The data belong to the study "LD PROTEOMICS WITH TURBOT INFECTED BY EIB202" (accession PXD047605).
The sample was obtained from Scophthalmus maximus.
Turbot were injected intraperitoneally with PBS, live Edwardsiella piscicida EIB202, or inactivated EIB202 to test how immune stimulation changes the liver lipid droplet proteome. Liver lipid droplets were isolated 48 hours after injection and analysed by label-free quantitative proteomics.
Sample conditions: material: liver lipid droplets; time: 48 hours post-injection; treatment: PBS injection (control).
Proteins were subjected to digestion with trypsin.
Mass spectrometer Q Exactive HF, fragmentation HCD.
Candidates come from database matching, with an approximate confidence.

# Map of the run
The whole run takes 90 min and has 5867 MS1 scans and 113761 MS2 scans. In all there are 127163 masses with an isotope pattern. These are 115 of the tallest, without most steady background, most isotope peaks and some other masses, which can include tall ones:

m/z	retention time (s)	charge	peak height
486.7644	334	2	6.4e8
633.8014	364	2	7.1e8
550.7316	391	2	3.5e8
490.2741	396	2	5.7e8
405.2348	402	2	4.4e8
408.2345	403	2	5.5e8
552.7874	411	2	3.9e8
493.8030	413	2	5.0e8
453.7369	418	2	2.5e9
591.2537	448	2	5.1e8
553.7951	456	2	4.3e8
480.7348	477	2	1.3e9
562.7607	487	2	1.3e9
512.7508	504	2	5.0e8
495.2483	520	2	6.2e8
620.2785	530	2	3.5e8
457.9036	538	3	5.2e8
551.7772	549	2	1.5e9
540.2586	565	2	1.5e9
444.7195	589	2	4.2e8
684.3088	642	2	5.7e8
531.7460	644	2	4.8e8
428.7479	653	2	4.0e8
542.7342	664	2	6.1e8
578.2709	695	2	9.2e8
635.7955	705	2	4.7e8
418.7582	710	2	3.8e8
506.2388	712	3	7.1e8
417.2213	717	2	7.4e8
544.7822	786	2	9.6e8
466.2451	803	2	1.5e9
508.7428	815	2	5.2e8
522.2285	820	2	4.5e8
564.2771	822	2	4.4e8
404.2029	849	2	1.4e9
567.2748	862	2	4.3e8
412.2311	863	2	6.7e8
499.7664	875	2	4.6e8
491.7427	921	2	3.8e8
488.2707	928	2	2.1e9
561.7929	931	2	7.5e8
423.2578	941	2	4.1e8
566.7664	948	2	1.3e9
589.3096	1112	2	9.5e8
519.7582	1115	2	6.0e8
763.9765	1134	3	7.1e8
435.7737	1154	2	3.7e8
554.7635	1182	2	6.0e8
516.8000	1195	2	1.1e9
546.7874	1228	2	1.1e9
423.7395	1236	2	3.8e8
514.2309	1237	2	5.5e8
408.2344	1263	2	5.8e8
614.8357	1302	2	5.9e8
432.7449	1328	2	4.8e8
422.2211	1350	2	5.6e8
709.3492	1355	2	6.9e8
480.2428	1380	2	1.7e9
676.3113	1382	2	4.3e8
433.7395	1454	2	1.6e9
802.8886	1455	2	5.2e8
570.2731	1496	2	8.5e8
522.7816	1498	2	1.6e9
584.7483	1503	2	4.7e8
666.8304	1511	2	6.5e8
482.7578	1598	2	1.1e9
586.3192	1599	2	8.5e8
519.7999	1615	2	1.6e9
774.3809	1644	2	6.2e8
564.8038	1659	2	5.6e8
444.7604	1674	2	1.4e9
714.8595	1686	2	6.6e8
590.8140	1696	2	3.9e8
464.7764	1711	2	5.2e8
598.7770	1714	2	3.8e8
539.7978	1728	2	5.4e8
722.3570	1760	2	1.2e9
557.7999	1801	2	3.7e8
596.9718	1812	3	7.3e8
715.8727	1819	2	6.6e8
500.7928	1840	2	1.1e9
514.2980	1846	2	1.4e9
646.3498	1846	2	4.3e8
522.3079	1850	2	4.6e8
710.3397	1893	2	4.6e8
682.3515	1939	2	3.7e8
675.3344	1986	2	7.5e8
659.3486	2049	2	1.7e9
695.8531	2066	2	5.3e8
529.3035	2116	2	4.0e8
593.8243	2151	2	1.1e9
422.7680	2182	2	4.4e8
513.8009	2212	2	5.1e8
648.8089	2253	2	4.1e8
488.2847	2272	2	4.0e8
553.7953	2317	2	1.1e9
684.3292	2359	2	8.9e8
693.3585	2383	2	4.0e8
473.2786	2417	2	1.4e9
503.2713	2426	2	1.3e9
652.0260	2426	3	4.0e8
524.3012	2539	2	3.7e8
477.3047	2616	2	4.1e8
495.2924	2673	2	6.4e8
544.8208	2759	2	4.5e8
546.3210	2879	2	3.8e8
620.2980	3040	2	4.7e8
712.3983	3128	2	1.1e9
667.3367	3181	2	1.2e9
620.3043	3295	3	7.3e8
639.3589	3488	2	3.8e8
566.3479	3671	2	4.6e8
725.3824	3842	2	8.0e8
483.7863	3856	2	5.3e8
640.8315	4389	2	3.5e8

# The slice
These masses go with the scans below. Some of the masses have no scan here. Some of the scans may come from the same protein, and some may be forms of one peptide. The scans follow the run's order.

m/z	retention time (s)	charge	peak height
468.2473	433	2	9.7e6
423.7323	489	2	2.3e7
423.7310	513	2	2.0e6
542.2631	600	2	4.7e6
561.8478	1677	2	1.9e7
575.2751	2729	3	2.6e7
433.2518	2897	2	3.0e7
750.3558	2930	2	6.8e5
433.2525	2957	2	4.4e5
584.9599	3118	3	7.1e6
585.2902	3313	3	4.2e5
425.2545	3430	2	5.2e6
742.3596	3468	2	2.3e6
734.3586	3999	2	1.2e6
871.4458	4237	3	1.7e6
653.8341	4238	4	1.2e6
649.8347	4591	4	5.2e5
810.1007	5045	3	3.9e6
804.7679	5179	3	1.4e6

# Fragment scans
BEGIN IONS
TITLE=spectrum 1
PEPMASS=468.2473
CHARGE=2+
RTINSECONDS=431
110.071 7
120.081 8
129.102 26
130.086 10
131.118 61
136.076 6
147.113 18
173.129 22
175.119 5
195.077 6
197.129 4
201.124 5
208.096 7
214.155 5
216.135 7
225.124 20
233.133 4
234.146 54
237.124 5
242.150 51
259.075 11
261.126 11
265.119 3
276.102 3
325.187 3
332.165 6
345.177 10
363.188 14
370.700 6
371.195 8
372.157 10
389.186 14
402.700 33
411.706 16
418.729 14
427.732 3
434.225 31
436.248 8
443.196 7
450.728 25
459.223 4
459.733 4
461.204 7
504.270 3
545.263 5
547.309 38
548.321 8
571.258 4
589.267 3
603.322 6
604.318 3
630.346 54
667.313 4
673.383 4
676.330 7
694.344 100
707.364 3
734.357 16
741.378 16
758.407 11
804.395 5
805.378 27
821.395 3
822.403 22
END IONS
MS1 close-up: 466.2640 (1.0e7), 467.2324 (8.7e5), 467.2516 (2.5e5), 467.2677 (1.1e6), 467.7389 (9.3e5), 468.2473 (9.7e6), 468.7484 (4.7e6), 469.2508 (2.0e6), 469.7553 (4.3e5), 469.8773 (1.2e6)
Interpreted peaks: 129.102 is y1-H2O, 130.086 is y1-NH3, 147.113 is y1, 214.155 is a2, 216.135 is y2-H2O, 225.124 is b2-NH3, 233.133 is internal M[Oxidation]L-CO, 234.146 is y2, 242.150 is b2, 261.126 is internal M[Oxidation]L, 276.102 is internal QM[Oxidation], 325.187 is b3-CH4SO, 332.165 is internal M[Oxidation]LA, 345.177 is y3-H2O, 363.188 is y3, 372.157 is b3-NH3, 389.186 is b3, 402.700 is y7-H2O++, 411.706 is y7++, 434.225 is y4, 436.248 is precursor-CH4SO++, 459.733 is precursor-NH3++, 461.204 is internal M[Oxidation]LAE, 547.309 is y5, 630.346 is y6-CH4SO, 676.330 is y6-H2O, 694.344 is y6, 758.407 is y7-CH4SO, 804.395 is y7-H2O, 805.378 is y7-NH3, 822.403 is y7
Rank 1: LQM[Oxidation]LAESK
Estimated confidence: 0.99

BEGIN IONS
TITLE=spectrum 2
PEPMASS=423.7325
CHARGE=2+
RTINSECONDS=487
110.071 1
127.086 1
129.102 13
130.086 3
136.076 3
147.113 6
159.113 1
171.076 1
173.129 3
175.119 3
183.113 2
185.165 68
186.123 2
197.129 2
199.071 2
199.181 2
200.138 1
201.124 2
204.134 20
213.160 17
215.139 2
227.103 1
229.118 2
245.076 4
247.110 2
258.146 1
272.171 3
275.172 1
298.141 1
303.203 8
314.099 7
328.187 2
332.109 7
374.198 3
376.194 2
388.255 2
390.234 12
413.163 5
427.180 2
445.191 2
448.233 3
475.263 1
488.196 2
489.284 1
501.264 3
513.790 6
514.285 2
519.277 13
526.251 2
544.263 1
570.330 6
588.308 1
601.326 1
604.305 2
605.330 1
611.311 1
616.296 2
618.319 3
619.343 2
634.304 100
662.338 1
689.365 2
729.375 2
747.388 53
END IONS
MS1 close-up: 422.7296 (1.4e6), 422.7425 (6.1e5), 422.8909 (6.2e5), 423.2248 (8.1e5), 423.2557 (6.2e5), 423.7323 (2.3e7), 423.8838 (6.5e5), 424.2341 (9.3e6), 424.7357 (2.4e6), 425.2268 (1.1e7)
Interpreted peaks: 129.102 is y1-H2O, 130.086 is y1-NH3, 147.113 is y1, 185.165 is a2, 186.123 is y2-H2O, 201.124 is internal LD-CO, 204.134 is y2, 213.160 is b2, 229.118 is internal LD, 245.076 is internal DE, 303.203 is y3, 314.099 is internal DES-H2O, 328.187 is b3, 332.109 is internal DES, 374.198 is y7++, 390.234 is y4, 445.191 is internal LDES, 501.264 is y5-H2O, 519.277 is y5, 526.251 is b5-H2O, 544.263 is b5, 616.296 is y6-H2O, 634.304 is y6, 729.375 is y7-H2O, 747.388 is y7
Rank 1: VLDESVGK
Estimated confidence: 0.99

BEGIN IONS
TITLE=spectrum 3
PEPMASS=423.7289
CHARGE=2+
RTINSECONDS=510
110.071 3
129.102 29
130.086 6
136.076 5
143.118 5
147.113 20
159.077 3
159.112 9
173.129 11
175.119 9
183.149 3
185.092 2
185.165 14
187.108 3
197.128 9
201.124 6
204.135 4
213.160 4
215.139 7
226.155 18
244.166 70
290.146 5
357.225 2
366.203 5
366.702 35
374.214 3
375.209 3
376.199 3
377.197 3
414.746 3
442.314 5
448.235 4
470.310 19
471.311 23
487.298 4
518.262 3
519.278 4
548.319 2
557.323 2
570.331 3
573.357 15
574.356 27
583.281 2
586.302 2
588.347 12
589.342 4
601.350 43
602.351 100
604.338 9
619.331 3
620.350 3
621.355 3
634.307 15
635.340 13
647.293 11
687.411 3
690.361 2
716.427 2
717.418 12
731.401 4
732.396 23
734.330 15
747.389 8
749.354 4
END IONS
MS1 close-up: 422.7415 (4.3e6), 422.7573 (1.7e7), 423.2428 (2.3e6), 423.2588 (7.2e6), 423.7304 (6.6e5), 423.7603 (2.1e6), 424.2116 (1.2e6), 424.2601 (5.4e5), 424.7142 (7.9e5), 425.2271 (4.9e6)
The same precursor as scan 2 and at about the same time. The peaks in common include that scan's b2, y1, y2, y5, y6 and y7.
Interpreted peaks: 129.102 is y1-H2O, 130.086 is y1-NH3, 147.113 is y1, 185.165 is a2, 187.108 is y2-NH3, 204.135 is y2, 213.160 is b2, 519.278 is y5, 634.307 is y6, 747.389 is y7
Rank 1: VLDESVGK
Estimated confidence: 0.90

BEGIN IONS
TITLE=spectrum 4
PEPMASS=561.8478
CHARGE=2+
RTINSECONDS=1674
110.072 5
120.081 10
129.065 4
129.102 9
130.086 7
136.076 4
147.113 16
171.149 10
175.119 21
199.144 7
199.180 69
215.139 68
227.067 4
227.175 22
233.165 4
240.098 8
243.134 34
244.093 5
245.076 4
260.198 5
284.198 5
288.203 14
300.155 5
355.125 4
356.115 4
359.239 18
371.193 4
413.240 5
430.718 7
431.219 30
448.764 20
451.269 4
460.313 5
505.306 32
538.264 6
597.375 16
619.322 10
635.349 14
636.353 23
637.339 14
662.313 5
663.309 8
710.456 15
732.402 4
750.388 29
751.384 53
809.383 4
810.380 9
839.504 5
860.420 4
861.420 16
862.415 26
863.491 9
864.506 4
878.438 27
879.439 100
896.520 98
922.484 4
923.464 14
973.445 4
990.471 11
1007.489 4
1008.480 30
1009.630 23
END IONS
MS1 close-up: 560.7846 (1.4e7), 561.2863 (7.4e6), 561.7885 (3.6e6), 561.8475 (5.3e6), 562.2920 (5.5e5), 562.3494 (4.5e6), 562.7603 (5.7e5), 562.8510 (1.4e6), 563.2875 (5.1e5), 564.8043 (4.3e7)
Interpreted peaks: 110.072 is imm H, 129.102 is y1-H2O, 130.086 is y1-NH3, 147.113 is y1, 199.180 is a2, 227.175 is b2, 260.198 is y2, 284.198 is b3, 300.155 is internal LGE, 413.240 is b4, 448.764 is y8++, 451.269 is internal IHTV, 460.313 is y4, 505.306 is y9++, 597.375 is y5, 710.456 is y6, 839.504 is y7, 863.491 is b8, 896.520 is y8
Rank 1: ILGEIHTVIK
Estimated confidence: 0.99
Another precursor seems to contribute: LEQDEFALR, 2+, precursor 560.78. Ions: 175.119 is y1, 243.134 is b2, 288.203 is y2, 359.239 is y3, 371.193 is b3, 635.349 is y5, 878.438 is y7

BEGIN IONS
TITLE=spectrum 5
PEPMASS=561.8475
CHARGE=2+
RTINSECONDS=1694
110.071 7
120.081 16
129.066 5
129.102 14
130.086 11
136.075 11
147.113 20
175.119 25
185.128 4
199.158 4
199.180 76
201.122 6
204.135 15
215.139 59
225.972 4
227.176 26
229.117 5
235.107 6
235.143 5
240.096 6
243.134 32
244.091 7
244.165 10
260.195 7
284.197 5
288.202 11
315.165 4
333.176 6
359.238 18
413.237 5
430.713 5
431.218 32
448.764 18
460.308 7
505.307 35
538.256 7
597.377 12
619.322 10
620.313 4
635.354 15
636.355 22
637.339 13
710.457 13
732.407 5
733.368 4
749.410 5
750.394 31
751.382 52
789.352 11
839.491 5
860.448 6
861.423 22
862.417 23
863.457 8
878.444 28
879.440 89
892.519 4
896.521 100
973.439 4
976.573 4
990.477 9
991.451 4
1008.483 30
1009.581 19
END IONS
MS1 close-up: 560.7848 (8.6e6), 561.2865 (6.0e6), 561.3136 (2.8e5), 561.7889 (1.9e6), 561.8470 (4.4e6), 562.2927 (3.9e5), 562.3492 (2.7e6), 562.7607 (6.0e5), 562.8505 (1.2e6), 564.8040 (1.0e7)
Same precursor as scan 4 and at about the same time. Recurring here: that scan's y2, y4, y5, y6, y7, y8, y8++ and y9++.
Interpreted peaks: 110.071 is imm H, 129.102 is y1-H2O, 130.086 is y1-NH3, 147.113 is y1, 199.180 is a2, 227.176 is b2, 260.195 is y2, 284.197 is b3, 413.237 is b4, 448.764 is y8++, 460.308 is y4, 505.307 is y9++, 597.377 is y5, 710.457 is y6, 839.491 is y7, 896.521 is y8, 976.573 is b9
Rank 1: ILGEIHTVIK
Estimated confidence: 0.99

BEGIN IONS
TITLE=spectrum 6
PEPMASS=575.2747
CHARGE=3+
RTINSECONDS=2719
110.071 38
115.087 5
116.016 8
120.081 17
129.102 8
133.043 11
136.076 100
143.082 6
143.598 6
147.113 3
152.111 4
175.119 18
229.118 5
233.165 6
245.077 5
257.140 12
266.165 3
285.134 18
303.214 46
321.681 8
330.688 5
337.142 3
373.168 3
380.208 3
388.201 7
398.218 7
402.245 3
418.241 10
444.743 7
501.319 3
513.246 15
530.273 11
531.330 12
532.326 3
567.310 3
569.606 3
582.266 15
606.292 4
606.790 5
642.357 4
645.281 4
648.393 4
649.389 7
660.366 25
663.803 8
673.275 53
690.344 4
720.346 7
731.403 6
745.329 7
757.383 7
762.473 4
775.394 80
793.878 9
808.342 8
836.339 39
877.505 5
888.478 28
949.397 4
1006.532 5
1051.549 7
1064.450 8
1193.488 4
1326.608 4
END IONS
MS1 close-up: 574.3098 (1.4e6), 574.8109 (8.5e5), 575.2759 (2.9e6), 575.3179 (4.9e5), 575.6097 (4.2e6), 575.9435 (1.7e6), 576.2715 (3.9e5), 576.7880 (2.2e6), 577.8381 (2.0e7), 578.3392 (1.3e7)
Interpreted peaks: 110.071 is imm H, 120.081 is imm F, 133.043 is imm C(cam), 136.076 is imm Y, 143.598 is y2-NH3++, 152.111 is y2++, 175.119 is y1, 229.118 is internal ID, 245.077 is internal DE, 257.140 is a2, 266.165 is y4++, 285.134 is b2, 303.214 is y2, 321.681 is y5-H2O++, 330.688 is y5++, 337.142 is b5++, 380.208 is b3-H2O, 388.201 is y6++, 398.218 is b3, 418.241 is y3, 444.743 is y7++, 513.246 is b4, 531.330 is y4, 606.292 is y9++, 606.790 is y9++ iso1, 642.357 is y5-H2O, 645.281 is a5, 660.366 is y5, 663.803 is y10++, 673.275 is b5, 720.346 is y11++, 757.383 is y6-H2O, 775.394 is y6, 793.878 is y12++, 808.342 is a6, 836.339 is b6, 888.478 is y7, 1051.549 is y8, 1064.450 is b8, 1193.488 is b9, 1326.608 is y10
Rank 1: HFIDC[Carbamidomethyl]YLDELDKR
Estimated confidence: 0.99

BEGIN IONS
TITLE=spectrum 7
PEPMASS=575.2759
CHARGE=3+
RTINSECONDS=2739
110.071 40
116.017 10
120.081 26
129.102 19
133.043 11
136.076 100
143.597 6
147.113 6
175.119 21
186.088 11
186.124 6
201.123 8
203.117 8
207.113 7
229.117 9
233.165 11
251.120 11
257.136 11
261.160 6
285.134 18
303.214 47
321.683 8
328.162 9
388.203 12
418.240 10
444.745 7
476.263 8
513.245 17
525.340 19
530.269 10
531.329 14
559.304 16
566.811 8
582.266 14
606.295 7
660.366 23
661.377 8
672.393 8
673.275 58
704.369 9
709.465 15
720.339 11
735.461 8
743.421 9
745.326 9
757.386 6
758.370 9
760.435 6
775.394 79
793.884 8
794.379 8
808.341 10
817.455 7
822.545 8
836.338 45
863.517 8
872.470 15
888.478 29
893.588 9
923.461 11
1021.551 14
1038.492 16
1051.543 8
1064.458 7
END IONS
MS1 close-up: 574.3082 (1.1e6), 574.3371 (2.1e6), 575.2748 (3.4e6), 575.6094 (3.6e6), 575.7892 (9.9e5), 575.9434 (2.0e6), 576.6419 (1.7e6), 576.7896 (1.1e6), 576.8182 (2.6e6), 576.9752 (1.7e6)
Same precursor as scan 6 and at about the same time. The peaks in common include scan 6's y6, y6++, y7, y7++, y8, y9++, y11++ and y12++.
Interpreted peaks: 110.071 is imm H, 120.081 is imm F, 133.043 is imm C(cam), 136.076 is imm Y, 143.597 is y2-NH3++, 175.119 is y1, 201.123 is internal ID-CO, 229.117 is internal ID, 233.165 is internal FI-CO, 257.136 is a2, 261.160 is internal FI, 285.134 is b2, 303.214 is y2, 321.683 is y5-H2O++, 388.203 is y6++, 418.240 is y3, 444.745 is y7++, 513.245 is b4, 531.329 is y4, 606.295 is y9++, 660.366 is y5, 673.275 is b5, 720.339 is y11++, 757.386 is y6-H2O, 758.370 is y6-NH3, 775.394 is y6, 793.884 is y12++, 794.379 is y12++ iso1, 808.341 is a6, 836.338 is b6, 888.478 is y7, 1051.543 is y8, 1064.458 is b8
Rank 1: HFIDC[Carbamidomethyl]YLDELDKR
Estimated confidence: 0.99
Another precursor seems to contribute: NAAAIALPPIAK, 2+, precursor 575.35. Ions: 147.113 is y1, 186.088 is b2, 328.162 is b4, 525.340 is y5, 709.465 is y7, 822.545 is y8

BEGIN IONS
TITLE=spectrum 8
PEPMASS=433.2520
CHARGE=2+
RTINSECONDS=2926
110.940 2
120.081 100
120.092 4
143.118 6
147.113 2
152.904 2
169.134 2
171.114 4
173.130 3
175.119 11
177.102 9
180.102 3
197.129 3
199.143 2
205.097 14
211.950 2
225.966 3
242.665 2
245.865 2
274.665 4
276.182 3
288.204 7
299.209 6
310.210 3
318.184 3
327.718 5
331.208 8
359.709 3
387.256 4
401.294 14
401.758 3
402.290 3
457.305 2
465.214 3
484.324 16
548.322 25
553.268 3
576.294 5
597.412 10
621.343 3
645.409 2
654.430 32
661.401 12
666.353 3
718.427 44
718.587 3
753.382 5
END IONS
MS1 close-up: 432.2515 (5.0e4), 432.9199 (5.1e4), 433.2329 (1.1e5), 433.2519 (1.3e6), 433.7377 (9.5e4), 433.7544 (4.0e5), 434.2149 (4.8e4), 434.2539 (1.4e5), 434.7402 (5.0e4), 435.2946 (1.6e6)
Interpreted peaks: 120.081 is imm F, 143.118 is internal GL-CO, 171.114 is internal GL, 175.119 is y1, 177.102 is a2, 205.097 is b2, 242.665 is y4-CH4SO++, 274.665 is y4++, 288.204 is y2, 299.209 is y5-CH4SO++, 318.184 is b3, 331.208 is y5++, 401.294 is y3, 465.214 is b4, 484.324 is y4-CH4SO, 548.322 is y4, 597.412 is y5-CH4SO, 654.430 is y6-CH4SO, 661.401 is y5, 718.427 is y6
Rank 1: FGLM[Oxidation]ILR
Estimated confidence: 0.99

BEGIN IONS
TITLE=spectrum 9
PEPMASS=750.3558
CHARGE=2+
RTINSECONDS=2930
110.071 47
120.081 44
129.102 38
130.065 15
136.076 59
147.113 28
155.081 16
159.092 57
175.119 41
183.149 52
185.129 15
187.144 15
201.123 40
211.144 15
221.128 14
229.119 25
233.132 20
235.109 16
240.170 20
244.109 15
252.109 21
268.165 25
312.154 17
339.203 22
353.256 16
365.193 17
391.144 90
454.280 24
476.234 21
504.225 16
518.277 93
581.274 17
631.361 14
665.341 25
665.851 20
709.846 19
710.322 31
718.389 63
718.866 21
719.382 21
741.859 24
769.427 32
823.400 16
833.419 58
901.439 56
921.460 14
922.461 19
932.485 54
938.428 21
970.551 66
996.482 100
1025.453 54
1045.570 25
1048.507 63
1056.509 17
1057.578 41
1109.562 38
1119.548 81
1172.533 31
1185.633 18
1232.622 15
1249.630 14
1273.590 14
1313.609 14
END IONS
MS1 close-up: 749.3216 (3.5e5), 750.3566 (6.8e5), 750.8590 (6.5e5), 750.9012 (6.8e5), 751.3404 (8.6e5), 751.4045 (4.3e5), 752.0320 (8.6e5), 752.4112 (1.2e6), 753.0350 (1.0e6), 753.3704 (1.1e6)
Interpreted peaks: 136.076 is imm Y, 159.092 is imm W, 175.119 is y1, 244.109 is b2, 391.144 is b3, 454.280 is y4-CH4SO, 476.234 is a4, 504.225 is b4, 518.277 is y4, 631.361 is y5, 718.389 is y6, 833.419 is y7, 932.485 is y8-CH4SO, 996.482 is y8, 1045.570 is y9-CH4SO, 1109.562 is y9, 1249.630 is y11-CH4SO, 1313.609 is y11
Rank 1: WGM[Oxidation]IYDSIPM[Oxidation]VR
Estimated confidence: 0.99

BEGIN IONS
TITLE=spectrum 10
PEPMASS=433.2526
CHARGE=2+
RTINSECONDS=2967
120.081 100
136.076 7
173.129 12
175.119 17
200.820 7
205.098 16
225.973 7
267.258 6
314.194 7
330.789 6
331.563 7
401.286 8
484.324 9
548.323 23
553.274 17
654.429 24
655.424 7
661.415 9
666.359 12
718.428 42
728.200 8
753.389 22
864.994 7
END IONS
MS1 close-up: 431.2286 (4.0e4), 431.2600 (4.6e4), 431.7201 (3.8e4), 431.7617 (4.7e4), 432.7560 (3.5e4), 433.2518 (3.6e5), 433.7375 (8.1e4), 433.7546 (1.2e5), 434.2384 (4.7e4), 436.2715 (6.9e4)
Same precursor as scan 8. The peaks in common include scan 8's b2, y1, y3, y4, y5 and y6.
Interpreted peaks: 120.081 is imm F, 175.119 is y1, 205.098 is b2, 401.286 is y3, 484.324 is y4-CH4SO, 548.323 is y4, 654.429 is y6-CH4SO, 661.415 is y5, 718.428 is y6
Rank 1: FGLM[Oxidation]ILR
Estimated confidence: 0.99

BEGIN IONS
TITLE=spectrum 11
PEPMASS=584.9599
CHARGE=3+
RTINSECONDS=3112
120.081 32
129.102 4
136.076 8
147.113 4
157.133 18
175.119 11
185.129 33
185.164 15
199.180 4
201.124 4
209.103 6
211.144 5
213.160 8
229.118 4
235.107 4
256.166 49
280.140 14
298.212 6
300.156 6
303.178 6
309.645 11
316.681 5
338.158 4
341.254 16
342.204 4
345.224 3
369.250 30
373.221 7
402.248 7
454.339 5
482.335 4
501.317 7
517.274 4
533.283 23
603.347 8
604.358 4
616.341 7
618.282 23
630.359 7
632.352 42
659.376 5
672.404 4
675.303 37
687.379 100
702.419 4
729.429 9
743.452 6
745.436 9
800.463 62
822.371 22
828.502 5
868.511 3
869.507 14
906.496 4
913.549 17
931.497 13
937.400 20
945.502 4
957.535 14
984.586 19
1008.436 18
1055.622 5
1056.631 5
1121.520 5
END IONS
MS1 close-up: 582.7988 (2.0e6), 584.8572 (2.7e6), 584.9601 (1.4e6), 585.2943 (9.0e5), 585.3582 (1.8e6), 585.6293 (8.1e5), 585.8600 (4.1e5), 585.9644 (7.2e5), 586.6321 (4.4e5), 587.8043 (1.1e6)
Interpreted peaks: 120.081 is imm F, 175.119 is y1, 209.103 is b2, 256.166 is internal GVV, 280.140 is b3, 300.156 is internal LAD, 309.645 is y4++, 316.681 is b7++, 338.158 is y5++, 369.250 is internal GVVL, 373.221 is b8++, 533.283 is b6, 604.358 is a7, 618.282 is y4, 632.352 is b7, 675.303 is y5, 745.436 is b8, 822.371 is y6, 931.497 is b10, 937.400 is y7, 1008.436 is y8, 1121.520 is y9
Rank 1: AHAPGVVLADFGPC[Carbamidomethyl]WR
Estimated confidence: 0.99
Another precursor seems to contribute: LVEVLVNLDR, 2+, precursor 585.35. Ions: 213.160 is b2, 342.204 is b3, 517.274 is y4, 616.341 is y5, 729.429 is y6, 957.535 is y8

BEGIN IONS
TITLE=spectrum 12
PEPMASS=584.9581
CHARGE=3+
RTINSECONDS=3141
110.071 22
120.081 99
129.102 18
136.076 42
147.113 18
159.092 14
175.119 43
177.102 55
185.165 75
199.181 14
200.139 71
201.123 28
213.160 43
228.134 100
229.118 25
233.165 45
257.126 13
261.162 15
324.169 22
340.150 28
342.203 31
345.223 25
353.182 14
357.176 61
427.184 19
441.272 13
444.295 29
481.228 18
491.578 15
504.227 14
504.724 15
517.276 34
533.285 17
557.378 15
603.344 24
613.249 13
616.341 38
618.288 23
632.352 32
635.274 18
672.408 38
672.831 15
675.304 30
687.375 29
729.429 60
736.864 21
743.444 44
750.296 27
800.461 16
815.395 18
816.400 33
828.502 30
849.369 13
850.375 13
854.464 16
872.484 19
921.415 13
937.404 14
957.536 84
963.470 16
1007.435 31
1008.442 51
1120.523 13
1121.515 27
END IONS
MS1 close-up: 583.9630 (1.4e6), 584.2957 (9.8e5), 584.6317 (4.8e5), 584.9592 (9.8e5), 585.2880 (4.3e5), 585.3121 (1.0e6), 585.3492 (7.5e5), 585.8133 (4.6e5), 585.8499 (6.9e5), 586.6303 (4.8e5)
The same precursor as scan 11 and at about the same time. The peaks in common include that scan's b6, b7, y1, y4, y5, y7, y8 and y9.
Interpreted peaks: 110.071 is imm H, 120.081 is imm F, 159.092 is imm W, 175.119 is y1, 504.724 is y8++, 533.285 is b6, 618.288 is y4, 632.352 is b7, 675.304 is y5, 937.404 is y7, 1008.442 is y8, 1121.515 is y9
Rank 1: AHAPGVVLADFGPC[Carbamidomethyl]WR
Estimated confidence: 0.90
Another precursor seems to contribute: LFQQIISAVDYC[Carbamidomethyl]HR, 3+, precursor 583.96. Ions: 261.162 is b2, 517.276 is b4, 635.274 is y4, 743.444 is b6, 750.296 is y5, 849.369 is y6, 1007.435 is y8, 1120.523 is y9

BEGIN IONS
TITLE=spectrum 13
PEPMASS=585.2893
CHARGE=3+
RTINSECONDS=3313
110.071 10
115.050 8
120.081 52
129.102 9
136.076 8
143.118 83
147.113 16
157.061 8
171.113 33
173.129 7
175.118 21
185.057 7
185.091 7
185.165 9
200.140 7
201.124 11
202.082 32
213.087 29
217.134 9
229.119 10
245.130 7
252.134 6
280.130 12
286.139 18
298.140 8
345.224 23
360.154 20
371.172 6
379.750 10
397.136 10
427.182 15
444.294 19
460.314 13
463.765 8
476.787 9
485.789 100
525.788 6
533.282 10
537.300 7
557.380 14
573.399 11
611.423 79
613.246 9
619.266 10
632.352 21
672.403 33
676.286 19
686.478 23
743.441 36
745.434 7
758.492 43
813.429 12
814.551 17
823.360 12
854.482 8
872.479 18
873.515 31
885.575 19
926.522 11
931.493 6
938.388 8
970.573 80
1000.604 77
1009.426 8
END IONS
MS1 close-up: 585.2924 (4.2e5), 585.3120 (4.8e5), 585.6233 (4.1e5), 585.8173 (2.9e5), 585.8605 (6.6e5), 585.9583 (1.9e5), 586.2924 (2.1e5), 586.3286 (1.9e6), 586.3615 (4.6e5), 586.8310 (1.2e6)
Interpreted peaks: none made
Rank 1: not identified

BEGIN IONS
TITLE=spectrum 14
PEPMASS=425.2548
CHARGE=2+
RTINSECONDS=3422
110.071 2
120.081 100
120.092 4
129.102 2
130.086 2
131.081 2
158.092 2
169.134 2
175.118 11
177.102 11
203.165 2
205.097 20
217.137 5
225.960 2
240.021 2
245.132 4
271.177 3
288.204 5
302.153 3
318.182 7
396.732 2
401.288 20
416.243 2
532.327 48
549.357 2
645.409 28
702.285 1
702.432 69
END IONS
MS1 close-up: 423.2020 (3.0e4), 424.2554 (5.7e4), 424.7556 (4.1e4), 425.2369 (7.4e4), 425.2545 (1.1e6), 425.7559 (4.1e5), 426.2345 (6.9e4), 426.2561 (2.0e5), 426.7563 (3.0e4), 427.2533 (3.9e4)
Compared with scan 8, this peptide measures about 15.99 Da lighter. The peaks in common include that scan's b2, b3, y1, y2 and y3. Moved by the same mass: scan 8's y4 to 532.327, y5 to 645.409, y6 to 702.432.
Interpreted peaks: 120.081 is imm F, 158.092 is y1-NH3, 175.118 is y1, 177.102 is a2, 205.097 is b2, 217.137 is internal LM-CO, 245.132 is internal LM, 271.177 is y2-NH3, 288.204 is y2, 302.153 is internal GLM, 318.182 is b3, 401.288 is y3, 532.327 is y4, 645.409 is y5, 702.432 is y6
Rank 1: FGLMILR
Estimated confidence: 0.99

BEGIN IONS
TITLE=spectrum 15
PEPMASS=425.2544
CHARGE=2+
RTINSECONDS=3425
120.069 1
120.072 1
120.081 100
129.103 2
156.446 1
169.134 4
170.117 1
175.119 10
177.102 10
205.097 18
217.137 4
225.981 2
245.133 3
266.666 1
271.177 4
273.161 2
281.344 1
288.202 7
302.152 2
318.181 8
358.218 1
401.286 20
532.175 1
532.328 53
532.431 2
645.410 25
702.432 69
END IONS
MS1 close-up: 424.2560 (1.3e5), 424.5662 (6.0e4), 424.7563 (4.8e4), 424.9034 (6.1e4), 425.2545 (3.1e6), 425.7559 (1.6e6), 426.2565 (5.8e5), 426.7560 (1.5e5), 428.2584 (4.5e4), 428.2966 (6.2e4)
The same precursor as scan 14 and at about the same time. Recurring here: scan 14's b2, b3, y1, y2, y3, y4, y5 and y6.
Interpreted peaks: 120.081 is imm F, 175.119 is y1, 177.102 is a2, 205.097 is b2, 217.137 is internal LM-CO, 245.133 is internal LM, 266.666 is y4++, 271.177 is y2-NH3, 288.202 is y2, 302.152 is internal GLM, 318.181 is b3, 358.218 is internal LMI, 401.286 is y3, 532.328 is y4, 645.410 is y5, 702.432 is y6
Rank 1: FGLMILR
Estimated confidence: 0.99

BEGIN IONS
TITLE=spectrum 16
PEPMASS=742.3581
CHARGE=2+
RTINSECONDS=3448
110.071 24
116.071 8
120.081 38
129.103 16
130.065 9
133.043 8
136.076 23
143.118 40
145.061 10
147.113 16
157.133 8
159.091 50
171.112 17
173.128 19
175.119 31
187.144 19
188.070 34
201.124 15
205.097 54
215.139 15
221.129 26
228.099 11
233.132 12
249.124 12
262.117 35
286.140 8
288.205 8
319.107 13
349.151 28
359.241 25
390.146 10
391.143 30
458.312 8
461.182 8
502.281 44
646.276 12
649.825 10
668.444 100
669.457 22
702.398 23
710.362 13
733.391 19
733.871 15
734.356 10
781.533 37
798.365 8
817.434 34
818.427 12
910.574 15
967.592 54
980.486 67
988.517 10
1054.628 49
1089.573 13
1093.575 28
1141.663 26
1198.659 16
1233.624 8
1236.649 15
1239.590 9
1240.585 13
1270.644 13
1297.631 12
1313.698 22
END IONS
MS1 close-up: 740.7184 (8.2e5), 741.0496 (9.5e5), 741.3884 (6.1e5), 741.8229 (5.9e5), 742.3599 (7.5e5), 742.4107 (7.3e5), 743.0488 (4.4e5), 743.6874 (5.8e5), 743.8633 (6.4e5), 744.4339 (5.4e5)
Compared with scan 9, the neutral mass is about 16.00 Da lighter. Recurring here: scan 9's b3 and y1. Moved by the same mass: that scan's y4 to 502.281, y6 to 702.398, y7 to 817.434, y8 to 980.486, y9 to 1093.575.
Interpreted peaks: 136.076 is imm Y, 159.091 is imm W, 175.119 is y1, 391.143 is b3, 502.281 is y4, 702.398 is y6, 710.362 is precursor-CH4SO++, 817.434 is y7, 980.486 is y8, 1093.575 is y9, 1233.624 is y11-CH4SO, 1297.631 is y11
Rank 1: WGM[Oxidation]IYDSIPMVR
Estimated confidence: 0.99

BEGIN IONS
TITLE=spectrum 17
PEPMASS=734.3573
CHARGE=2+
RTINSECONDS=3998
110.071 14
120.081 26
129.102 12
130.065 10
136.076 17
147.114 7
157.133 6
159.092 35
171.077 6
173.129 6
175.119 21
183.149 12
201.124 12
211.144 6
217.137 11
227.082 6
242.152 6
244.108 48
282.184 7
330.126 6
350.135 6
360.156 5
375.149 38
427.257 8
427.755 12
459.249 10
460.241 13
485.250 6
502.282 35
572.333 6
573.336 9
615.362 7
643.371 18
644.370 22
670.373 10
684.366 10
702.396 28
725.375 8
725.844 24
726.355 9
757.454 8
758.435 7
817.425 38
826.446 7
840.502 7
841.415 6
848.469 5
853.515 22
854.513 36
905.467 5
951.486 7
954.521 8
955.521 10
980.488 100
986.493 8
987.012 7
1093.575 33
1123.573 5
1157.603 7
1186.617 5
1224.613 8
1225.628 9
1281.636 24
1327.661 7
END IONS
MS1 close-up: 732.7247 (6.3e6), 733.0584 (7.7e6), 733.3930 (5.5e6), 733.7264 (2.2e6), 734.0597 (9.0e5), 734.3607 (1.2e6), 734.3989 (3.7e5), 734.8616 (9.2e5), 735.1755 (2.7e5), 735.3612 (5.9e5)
Against scan 16, this peptide measures about 16.00 Da lighter. Shared peaks include that scan's y1, y4, y6, y7, y8 and y9. Shifted by that mass: scan 16's b3 to 375.149, y11 to 1281.636.
Interpreted peaks: 136.076 is imm Y, 159.092 is imm W, 173.129 is internal SI-CO, 175.119 is y1, 183.149 is internal IP-CO, 201.124 is internal SI, 211.144 is internal IP, 244.108 is b2, 375.149 is b3, 485.250 is y4-NH3, 502.282 is y4, 615.362 is y5, 702.396 is y6, 725.844 is precursor-NH3++, 817.425 is y7, 980.488 is y8, 1093.575 is y9, 1224.613 is y10, 1281.636 is y11
Rank 1: WGMIYDSIPMVR
Estimated confidence: 0.99

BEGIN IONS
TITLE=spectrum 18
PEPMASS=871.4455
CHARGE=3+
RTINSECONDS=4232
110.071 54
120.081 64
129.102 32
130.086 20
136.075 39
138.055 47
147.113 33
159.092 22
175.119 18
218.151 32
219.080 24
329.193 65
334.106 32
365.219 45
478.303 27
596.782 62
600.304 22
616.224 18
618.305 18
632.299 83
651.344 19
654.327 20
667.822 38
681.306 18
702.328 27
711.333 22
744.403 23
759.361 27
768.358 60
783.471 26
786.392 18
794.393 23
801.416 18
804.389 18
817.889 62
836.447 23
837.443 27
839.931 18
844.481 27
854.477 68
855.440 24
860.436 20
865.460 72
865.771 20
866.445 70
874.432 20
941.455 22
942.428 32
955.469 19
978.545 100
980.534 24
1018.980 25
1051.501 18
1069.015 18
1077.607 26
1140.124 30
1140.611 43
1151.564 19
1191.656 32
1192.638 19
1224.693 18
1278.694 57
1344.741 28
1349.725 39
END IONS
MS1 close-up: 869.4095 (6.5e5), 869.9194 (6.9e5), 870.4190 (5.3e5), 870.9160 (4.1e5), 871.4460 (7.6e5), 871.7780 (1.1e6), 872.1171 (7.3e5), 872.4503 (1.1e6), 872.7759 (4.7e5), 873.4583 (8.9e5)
Interpreted peaks: 110.071 is imm H, 120.081 is imm F, 129.102 is y1-H2O, 130.086 is y1-NH3, 147.113 is y1, 218.151 is y2, 219.080 is b2, 334.106 is b3, 365.219 is y3, 478.303 is y4, 596.782 is b10++, 632.299 is b11++, 667.822 is b12++, 681.306 is b6, 702.328 is b13-H2O++, 711.333 is b13++, 759.361 is b14-H2O++, 768.358 is b14++, 794.393 is b7, 817.889 is b15++, 836.447 is y15++, 865.460 is y7, 865.771 is precursor-NH3+++, 874.432 is b16++, 941.455 is b8, 978.545 is y8, 1077.607 is y9, 1140.124 is y20++, 1191.656 is y10, 1278.694 is y11, 1349.725 is y12
Rank 1: AM[Oxidation]DPHLLFHNAASNVIC[Carbamidomethyl]QVLFAK
Estimated confidence: 0.99

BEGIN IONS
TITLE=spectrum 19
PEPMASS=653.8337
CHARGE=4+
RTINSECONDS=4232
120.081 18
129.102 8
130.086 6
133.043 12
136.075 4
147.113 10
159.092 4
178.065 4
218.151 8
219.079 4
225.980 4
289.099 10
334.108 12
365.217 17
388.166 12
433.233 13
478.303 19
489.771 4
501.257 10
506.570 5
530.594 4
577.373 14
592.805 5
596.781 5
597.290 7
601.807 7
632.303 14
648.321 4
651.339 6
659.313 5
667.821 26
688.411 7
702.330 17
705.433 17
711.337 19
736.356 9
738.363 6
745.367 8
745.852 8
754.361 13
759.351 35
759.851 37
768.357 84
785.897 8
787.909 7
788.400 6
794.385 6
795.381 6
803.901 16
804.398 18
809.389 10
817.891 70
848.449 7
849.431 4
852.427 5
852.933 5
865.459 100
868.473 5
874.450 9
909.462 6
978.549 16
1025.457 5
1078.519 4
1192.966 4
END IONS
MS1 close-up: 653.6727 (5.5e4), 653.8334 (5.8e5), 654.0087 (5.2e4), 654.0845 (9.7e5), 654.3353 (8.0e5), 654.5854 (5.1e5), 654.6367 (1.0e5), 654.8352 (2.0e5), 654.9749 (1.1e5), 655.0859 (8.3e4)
The same neutral mass as scan 18, at another charge and at about the same time. The peaks in common include scan 18's b15++, b16++, y1, y2, y3, y4, y7 and y8.
Interpreted peaks: 120.081 is imm F, 129.102 is y1-H2O, 130.086 is y1-NH3, 133.043 is imm C(cam), 147.113 is y1, 218.151 is y2, 219.079 is b2, 289.099 is internal C[Carbamidomethyl]Q, 334.108 is b3, 365.217 is y3, 388.166 is internal C[Carbamidomethyl]QV, 433.233 is y7++, 478.303 is y4, 489.771 is y8++, 577.373 is y5, 596.781 is b10++, 632.303 is b11++, 659.313 is b12-NH3++, 667.821 is b12++, 688.411 is y6-NH3, 702.330 is b13-H2O++, 705.433 is y6, 711.337 is b13++, 759.351 is b14-H2O++, 759.851 is b14-NH3++, 768.357 is b14++, 794.385 is b7, 809.389 is b15-NH3++, 817.891 is b15++, 848.449 is y7-NH3, 865.459 is y7, 874.450 is b16++, 978.549 is y8, 1078.519 is b9
Rank 1: AM[Oxidation]DPHLLFHNAASNVIC[Carbamidomethyl]QVLFAK
Estimated confidence: 0.99

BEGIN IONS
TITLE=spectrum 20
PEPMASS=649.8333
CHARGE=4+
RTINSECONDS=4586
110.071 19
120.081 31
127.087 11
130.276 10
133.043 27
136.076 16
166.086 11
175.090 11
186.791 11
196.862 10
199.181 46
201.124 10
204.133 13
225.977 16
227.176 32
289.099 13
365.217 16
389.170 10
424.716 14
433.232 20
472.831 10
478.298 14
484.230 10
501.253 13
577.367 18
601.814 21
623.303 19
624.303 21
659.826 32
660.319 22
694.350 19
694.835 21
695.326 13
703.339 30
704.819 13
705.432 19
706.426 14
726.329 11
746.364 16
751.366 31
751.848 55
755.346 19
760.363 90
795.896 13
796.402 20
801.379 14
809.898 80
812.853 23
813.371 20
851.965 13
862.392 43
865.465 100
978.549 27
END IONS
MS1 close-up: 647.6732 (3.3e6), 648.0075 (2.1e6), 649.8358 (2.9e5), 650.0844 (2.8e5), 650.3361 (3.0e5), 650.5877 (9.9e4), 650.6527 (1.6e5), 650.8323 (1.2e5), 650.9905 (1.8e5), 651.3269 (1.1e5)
Against scan 19, this peptide measures about 16.00 Da lighter. Recurring here: that scan's y3, y4, y5, y6, y7, y7++ and y8. Moved by the same mass, divided by the ion's charge: that scan's b11++ to 624.303, b12++ to 659.826, b13++ to 703.339, b14++ to 760.363, b15++ to 809.898.
Interpreted peaks: 110.071 is imm H, 120.081 is imm F, 133.043 is imm C(cam), 175.090 is a2, 199.181 is internal LL-CO, 201.124 is y2-NH3, 227.176 is internal LL, 289.099 is internal C[Carbamidomethyl]Q, 365.217 is y3, 424.716 is y7-NH3++, 433.232 is y7++, 478.298 is y4, 501.253 is internal VIC[Carbamidomethyl]Q, 577.367 is y5, 624.303 is b11++, 659.826 is b12++, 694.835 is b13-NH3++, 703.339 is b13++, 705.432 is y6, 751.366 is b14-H2O++, 751.848 is b14-NH3++, 760.363 is b14++, 801.379 is b15-NH3++, 809.898 is b15++, 865.465 is y7, 978.549 is y8
Rank 1: AMDPHLLFHNAASNVIC[Carbamidomethyl]QVLFAK
Estimated confidence: 0.90

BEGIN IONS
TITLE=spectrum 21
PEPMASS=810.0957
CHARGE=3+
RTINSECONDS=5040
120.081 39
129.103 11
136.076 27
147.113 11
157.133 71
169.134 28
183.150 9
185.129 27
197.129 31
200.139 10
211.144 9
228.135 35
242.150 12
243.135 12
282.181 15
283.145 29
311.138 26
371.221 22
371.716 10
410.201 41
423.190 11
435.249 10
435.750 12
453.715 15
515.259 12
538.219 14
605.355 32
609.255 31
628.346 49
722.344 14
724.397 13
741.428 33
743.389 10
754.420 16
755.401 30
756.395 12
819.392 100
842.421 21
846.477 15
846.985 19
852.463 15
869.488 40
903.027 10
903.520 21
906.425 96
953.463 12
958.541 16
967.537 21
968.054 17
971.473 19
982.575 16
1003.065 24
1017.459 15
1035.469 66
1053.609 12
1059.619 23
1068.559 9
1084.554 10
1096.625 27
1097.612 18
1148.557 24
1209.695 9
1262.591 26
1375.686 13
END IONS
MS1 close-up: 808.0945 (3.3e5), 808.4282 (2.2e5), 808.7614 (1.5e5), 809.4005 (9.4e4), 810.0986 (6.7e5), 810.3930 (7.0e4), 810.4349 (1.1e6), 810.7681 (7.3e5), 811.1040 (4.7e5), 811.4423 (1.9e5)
Interpreted peaks: 120.081 is imm F, 129.103 is y1-H2O, 147.113 is y1, 157.133 is a2, 169.134 is internal PV-CO, 183.150 is internal IP-CO, 185.129 is b2, 197.129 is internal PV, 200.139 is internal NL-CO, 211.144 is internal IP, 228.135 is internal NL, 242.150 is internal LQ, 243.135 is internal LE, 282.181 is b3, 410.201 is y7++, 423.190 is y3, 453.715 is y8++, 515.259 is internal PVFGN, 538.219 is y4, 609.255 is y5, 628.346 is internal PVFGNL, 722.344 is y6, 819.392 is y7, 842.421 is y8-CH4SO, 906.425 is y8, 971.473 is y9-CH4SO, 1017.459 is y9-H2O, 1035.469 is y9, 1053.609 is b10, 1084.554 is y10-CH4SO, 1148.557 is y10, 1262.591 is y11, 1375.686 is y12
Rank 1: AIPVFGNLLQLNLESPLADM[Oxidation]EK
Estimated confidence: 0.99

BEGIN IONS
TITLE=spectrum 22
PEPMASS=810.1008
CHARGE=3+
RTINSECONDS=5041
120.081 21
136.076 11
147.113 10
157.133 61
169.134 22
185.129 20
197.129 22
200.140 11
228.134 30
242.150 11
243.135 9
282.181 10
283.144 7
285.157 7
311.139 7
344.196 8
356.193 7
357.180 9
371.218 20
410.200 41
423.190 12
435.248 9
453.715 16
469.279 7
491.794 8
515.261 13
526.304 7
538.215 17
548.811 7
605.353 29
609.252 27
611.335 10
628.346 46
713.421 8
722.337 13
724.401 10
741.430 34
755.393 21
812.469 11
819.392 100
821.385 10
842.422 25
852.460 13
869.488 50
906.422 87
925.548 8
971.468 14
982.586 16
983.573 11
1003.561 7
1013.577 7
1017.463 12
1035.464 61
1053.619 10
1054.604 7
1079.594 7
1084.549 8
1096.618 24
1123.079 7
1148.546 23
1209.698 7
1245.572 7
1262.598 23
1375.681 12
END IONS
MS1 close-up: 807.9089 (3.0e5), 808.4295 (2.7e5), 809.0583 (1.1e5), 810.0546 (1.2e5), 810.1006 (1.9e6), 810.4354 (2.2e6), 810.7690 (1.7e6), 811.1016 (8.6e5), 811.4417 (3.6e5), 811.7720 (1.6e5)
The same precursor as scan 21 and at about the same time. Recurring here: that scan's y7, y7++, y8, y8++, y9, y10, y11 and y12.
Interpreted peaks: 120.081 is imm F, 147.113 is y1, 157.133 is a2, 169.134 is internal PV-CO, 185.129 is b2, 197.129 is internal PV, 200.140 is internal NL-CO, 228.134 is internal NL, 242.150 is internal LQ, 243.135 is internal LE, 282.181 is b3, 285.157 is internal GNL, 344.196 is internal PVF, 356.193 is internal QLN, 357.180 is internal NLE, 410.200 is y7++, 423.190 is y3, 453.715 is y8++, 469.279 is internal NLLQ, 515.261 is internal PVFGN, 538.215 is y4, 609.252 is y5, 628.346 is internal PVFGNL, 722.337 is y6, 755.393 is y7-CH4SO, 812.469 is b8, 819.392 is y7, 842.422 is y8-CH4SO, 906.422 is y8, 925.548 is b9, 971.468 is y9-CH4SO, 1017.463 is y9-H2O, 1035.464 is y9, 1053.619 is b10, 1084.549 is y10-CH4SO, 1148.546 is y10, 1245.572 is y11-NH3, 1262.598 is y11, 1375.681 is y12
Rank 1: AIPVFGNLLQLNLESPLADM[Oxidation]EK
Estimated confidence: 0.99

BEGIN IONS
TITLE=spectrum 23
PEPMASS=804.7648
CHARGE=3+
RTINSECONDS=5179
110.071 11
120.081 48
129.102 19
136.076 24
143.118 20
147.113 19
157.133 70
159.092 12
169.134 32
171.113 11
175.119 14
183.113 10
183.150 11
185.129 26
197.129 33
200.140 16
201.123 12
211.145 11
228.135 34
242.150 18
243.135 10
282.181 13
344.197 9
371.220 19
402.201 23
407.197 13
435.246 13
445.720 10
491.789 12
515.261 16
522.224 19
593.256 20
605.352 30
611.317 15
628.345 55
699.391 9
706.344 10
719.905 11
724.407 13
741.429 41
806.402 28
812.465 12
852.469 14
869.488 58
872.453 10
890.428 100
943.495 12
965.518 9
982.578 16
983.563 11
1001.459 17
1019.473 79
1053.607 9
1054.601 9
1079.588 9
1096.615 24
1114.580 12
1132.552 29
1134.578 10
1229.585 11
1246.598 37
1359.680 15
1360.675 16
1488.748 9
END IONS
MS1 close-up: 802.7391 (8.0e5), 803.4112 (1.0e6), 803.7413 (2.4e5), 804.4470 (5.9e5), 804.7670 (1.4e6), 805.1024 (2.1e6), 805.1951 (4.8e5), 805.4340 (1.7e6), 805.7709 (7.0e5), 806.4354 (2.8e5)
Compared with scan 21, the neutral mass is about 15.99 Da lighter. Recurring here: scan 21's b2, b3, b10 and y1. Shifted by that mass, divided by the ion's charge: scan 21's y3 to 407.197, y4 to 522.224, y5 to 593.256, y6 to 706.344, y7++ to 402.201.
Interpreted peaks: 120.081 is imm F, 129.102 is y1-H2O, 147.113 is y1, 157.133 is a2, 169.134 is internal PV-CO, 183.150 is internal IP-CO, 185.129 is b2, 197.129 is internal PV, 200.140 is internal NL-CO, 211.145 is internal IP, 228.135 is internal NL, 242.150 is internal LQ, 243.135 is internal LE, 282.181 is b3, 344.197 is internal PVF, 402.201 is y7++, 407.197 is y3, 445.720 is y8++, 515.261 is internal PVFGN, 522.224 is y4, 593.256 is y5, 628.345 is internal PVFGNL, 699.391 is b7, 706.344 is y6, 812.465 is b8, 890.428 is y8, 1001.459 is y9-H2O, 1019.473 is y9, 1053.607 is b10, 1114.580 is y20++, 1132.552 is y10, 1229.585 is y11-NH3, 1246.598 is y11, 1359.680 is y12, 1360.675 is y12 iso1
Rank 1: AIPVFGNLLQLNLESPLADMEK
Estimated confidence: 0.99

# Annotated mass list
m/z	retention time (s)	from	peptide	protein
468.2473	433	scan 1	LQM[Oxidation]LAESK	Cytochrome P450 2F2-like (A0A8D3AQW5)
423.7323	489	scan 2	VLDESVGK	Cytochrome P450 2F2-like (A0A8D3AQW5)
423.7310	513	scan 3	VLDESVGK	Cytochrome P450 2F2-like (A0A8D3AQW5)
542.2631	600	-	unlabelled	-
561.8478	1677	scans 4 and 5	ILGEIHTVIK	Cytochrome P450 2F2-like (A0A8D3AQW5)
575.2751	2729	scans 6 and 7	HFIDC[Carbamidomethyl]YLDELDKR	Cytochrome P450 2F2-like (A0A8D3AQW5)
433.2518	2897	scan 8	FGLM[Oxidation]ILR	Cytochrome P450 2F2-like (A0A8D3AQW5)
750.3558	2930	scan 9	WGM[Oxidation]IYDSIPM[Oxidation]VR	Cytochrome P450 2F2-like (A0A8D3AQW5)
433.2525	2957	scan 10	FGLM[Oxidation]ILR	Cytochrome P450 2F2-like (A0A8D3AQW5)
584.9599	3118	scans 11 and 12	AHAPGVVLADFGPC[Carbamidomethyl]WR	Cytochrome P450 2F2-like (A0A8D3AQW5)
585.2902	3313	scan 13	unlabelled	-
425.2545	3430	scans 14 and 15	FGLMILR	Cytochrome P450 2F2-like (A0A8D3AQW5)
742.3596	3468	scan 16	WGM[Oxidation]IYDSIPMVR	Cytochrome P450 2F2-like (A0A8D3AQW5)
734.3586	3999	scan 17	WGMIYDSIPMVR	Cytochrome P450 2F2-like (A0A8D3AQW5)
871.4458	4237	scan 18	AM[Oxidation]DPHLLFHNAASNVIC[Carbamidomethyl]QVLFAK	Cytochrome P450 2F2-like (A0A8D3AQW5)
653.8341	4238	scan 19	AM[Oxidation]DPHLLFHNAASNVIC[Carbamidomethyl]QVLFAK	Cytochrome P450 2F2-like (A0A8D3AQW5)
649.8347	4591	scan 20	AMDPHLLFHNAASNVIC[Carbamidomethyl]QVLFAK	Cytochrome P450 2F2-like (A0A8D3AQW5)
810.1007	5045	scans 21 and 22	AIPVFGNLLQLNLESPLADM[Oxidation]EK	Cytochrome P450 2F2-like (A0A8D3AQW5)
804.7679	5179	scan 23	AIPVFGNLLQLNLESPLADMEK	Cytochrome P450 2F2-like (A0A8D3AQW5)

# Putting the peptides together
- Scans 1, 2, 3, 4, 5, 6, 7, 8, 9, 10, 11, 12, 14, 15, 16, 17, 18, 19, 20, 21, 22 and 23: 9 peptides of Cytochrome P450 2F2-like (LOC118315598, A0A8D3AQW5). These scans cover residues 33-54, 109-124, 129-135, 148-188, 215-226, 247-254 and 264-276 of its 506 residues.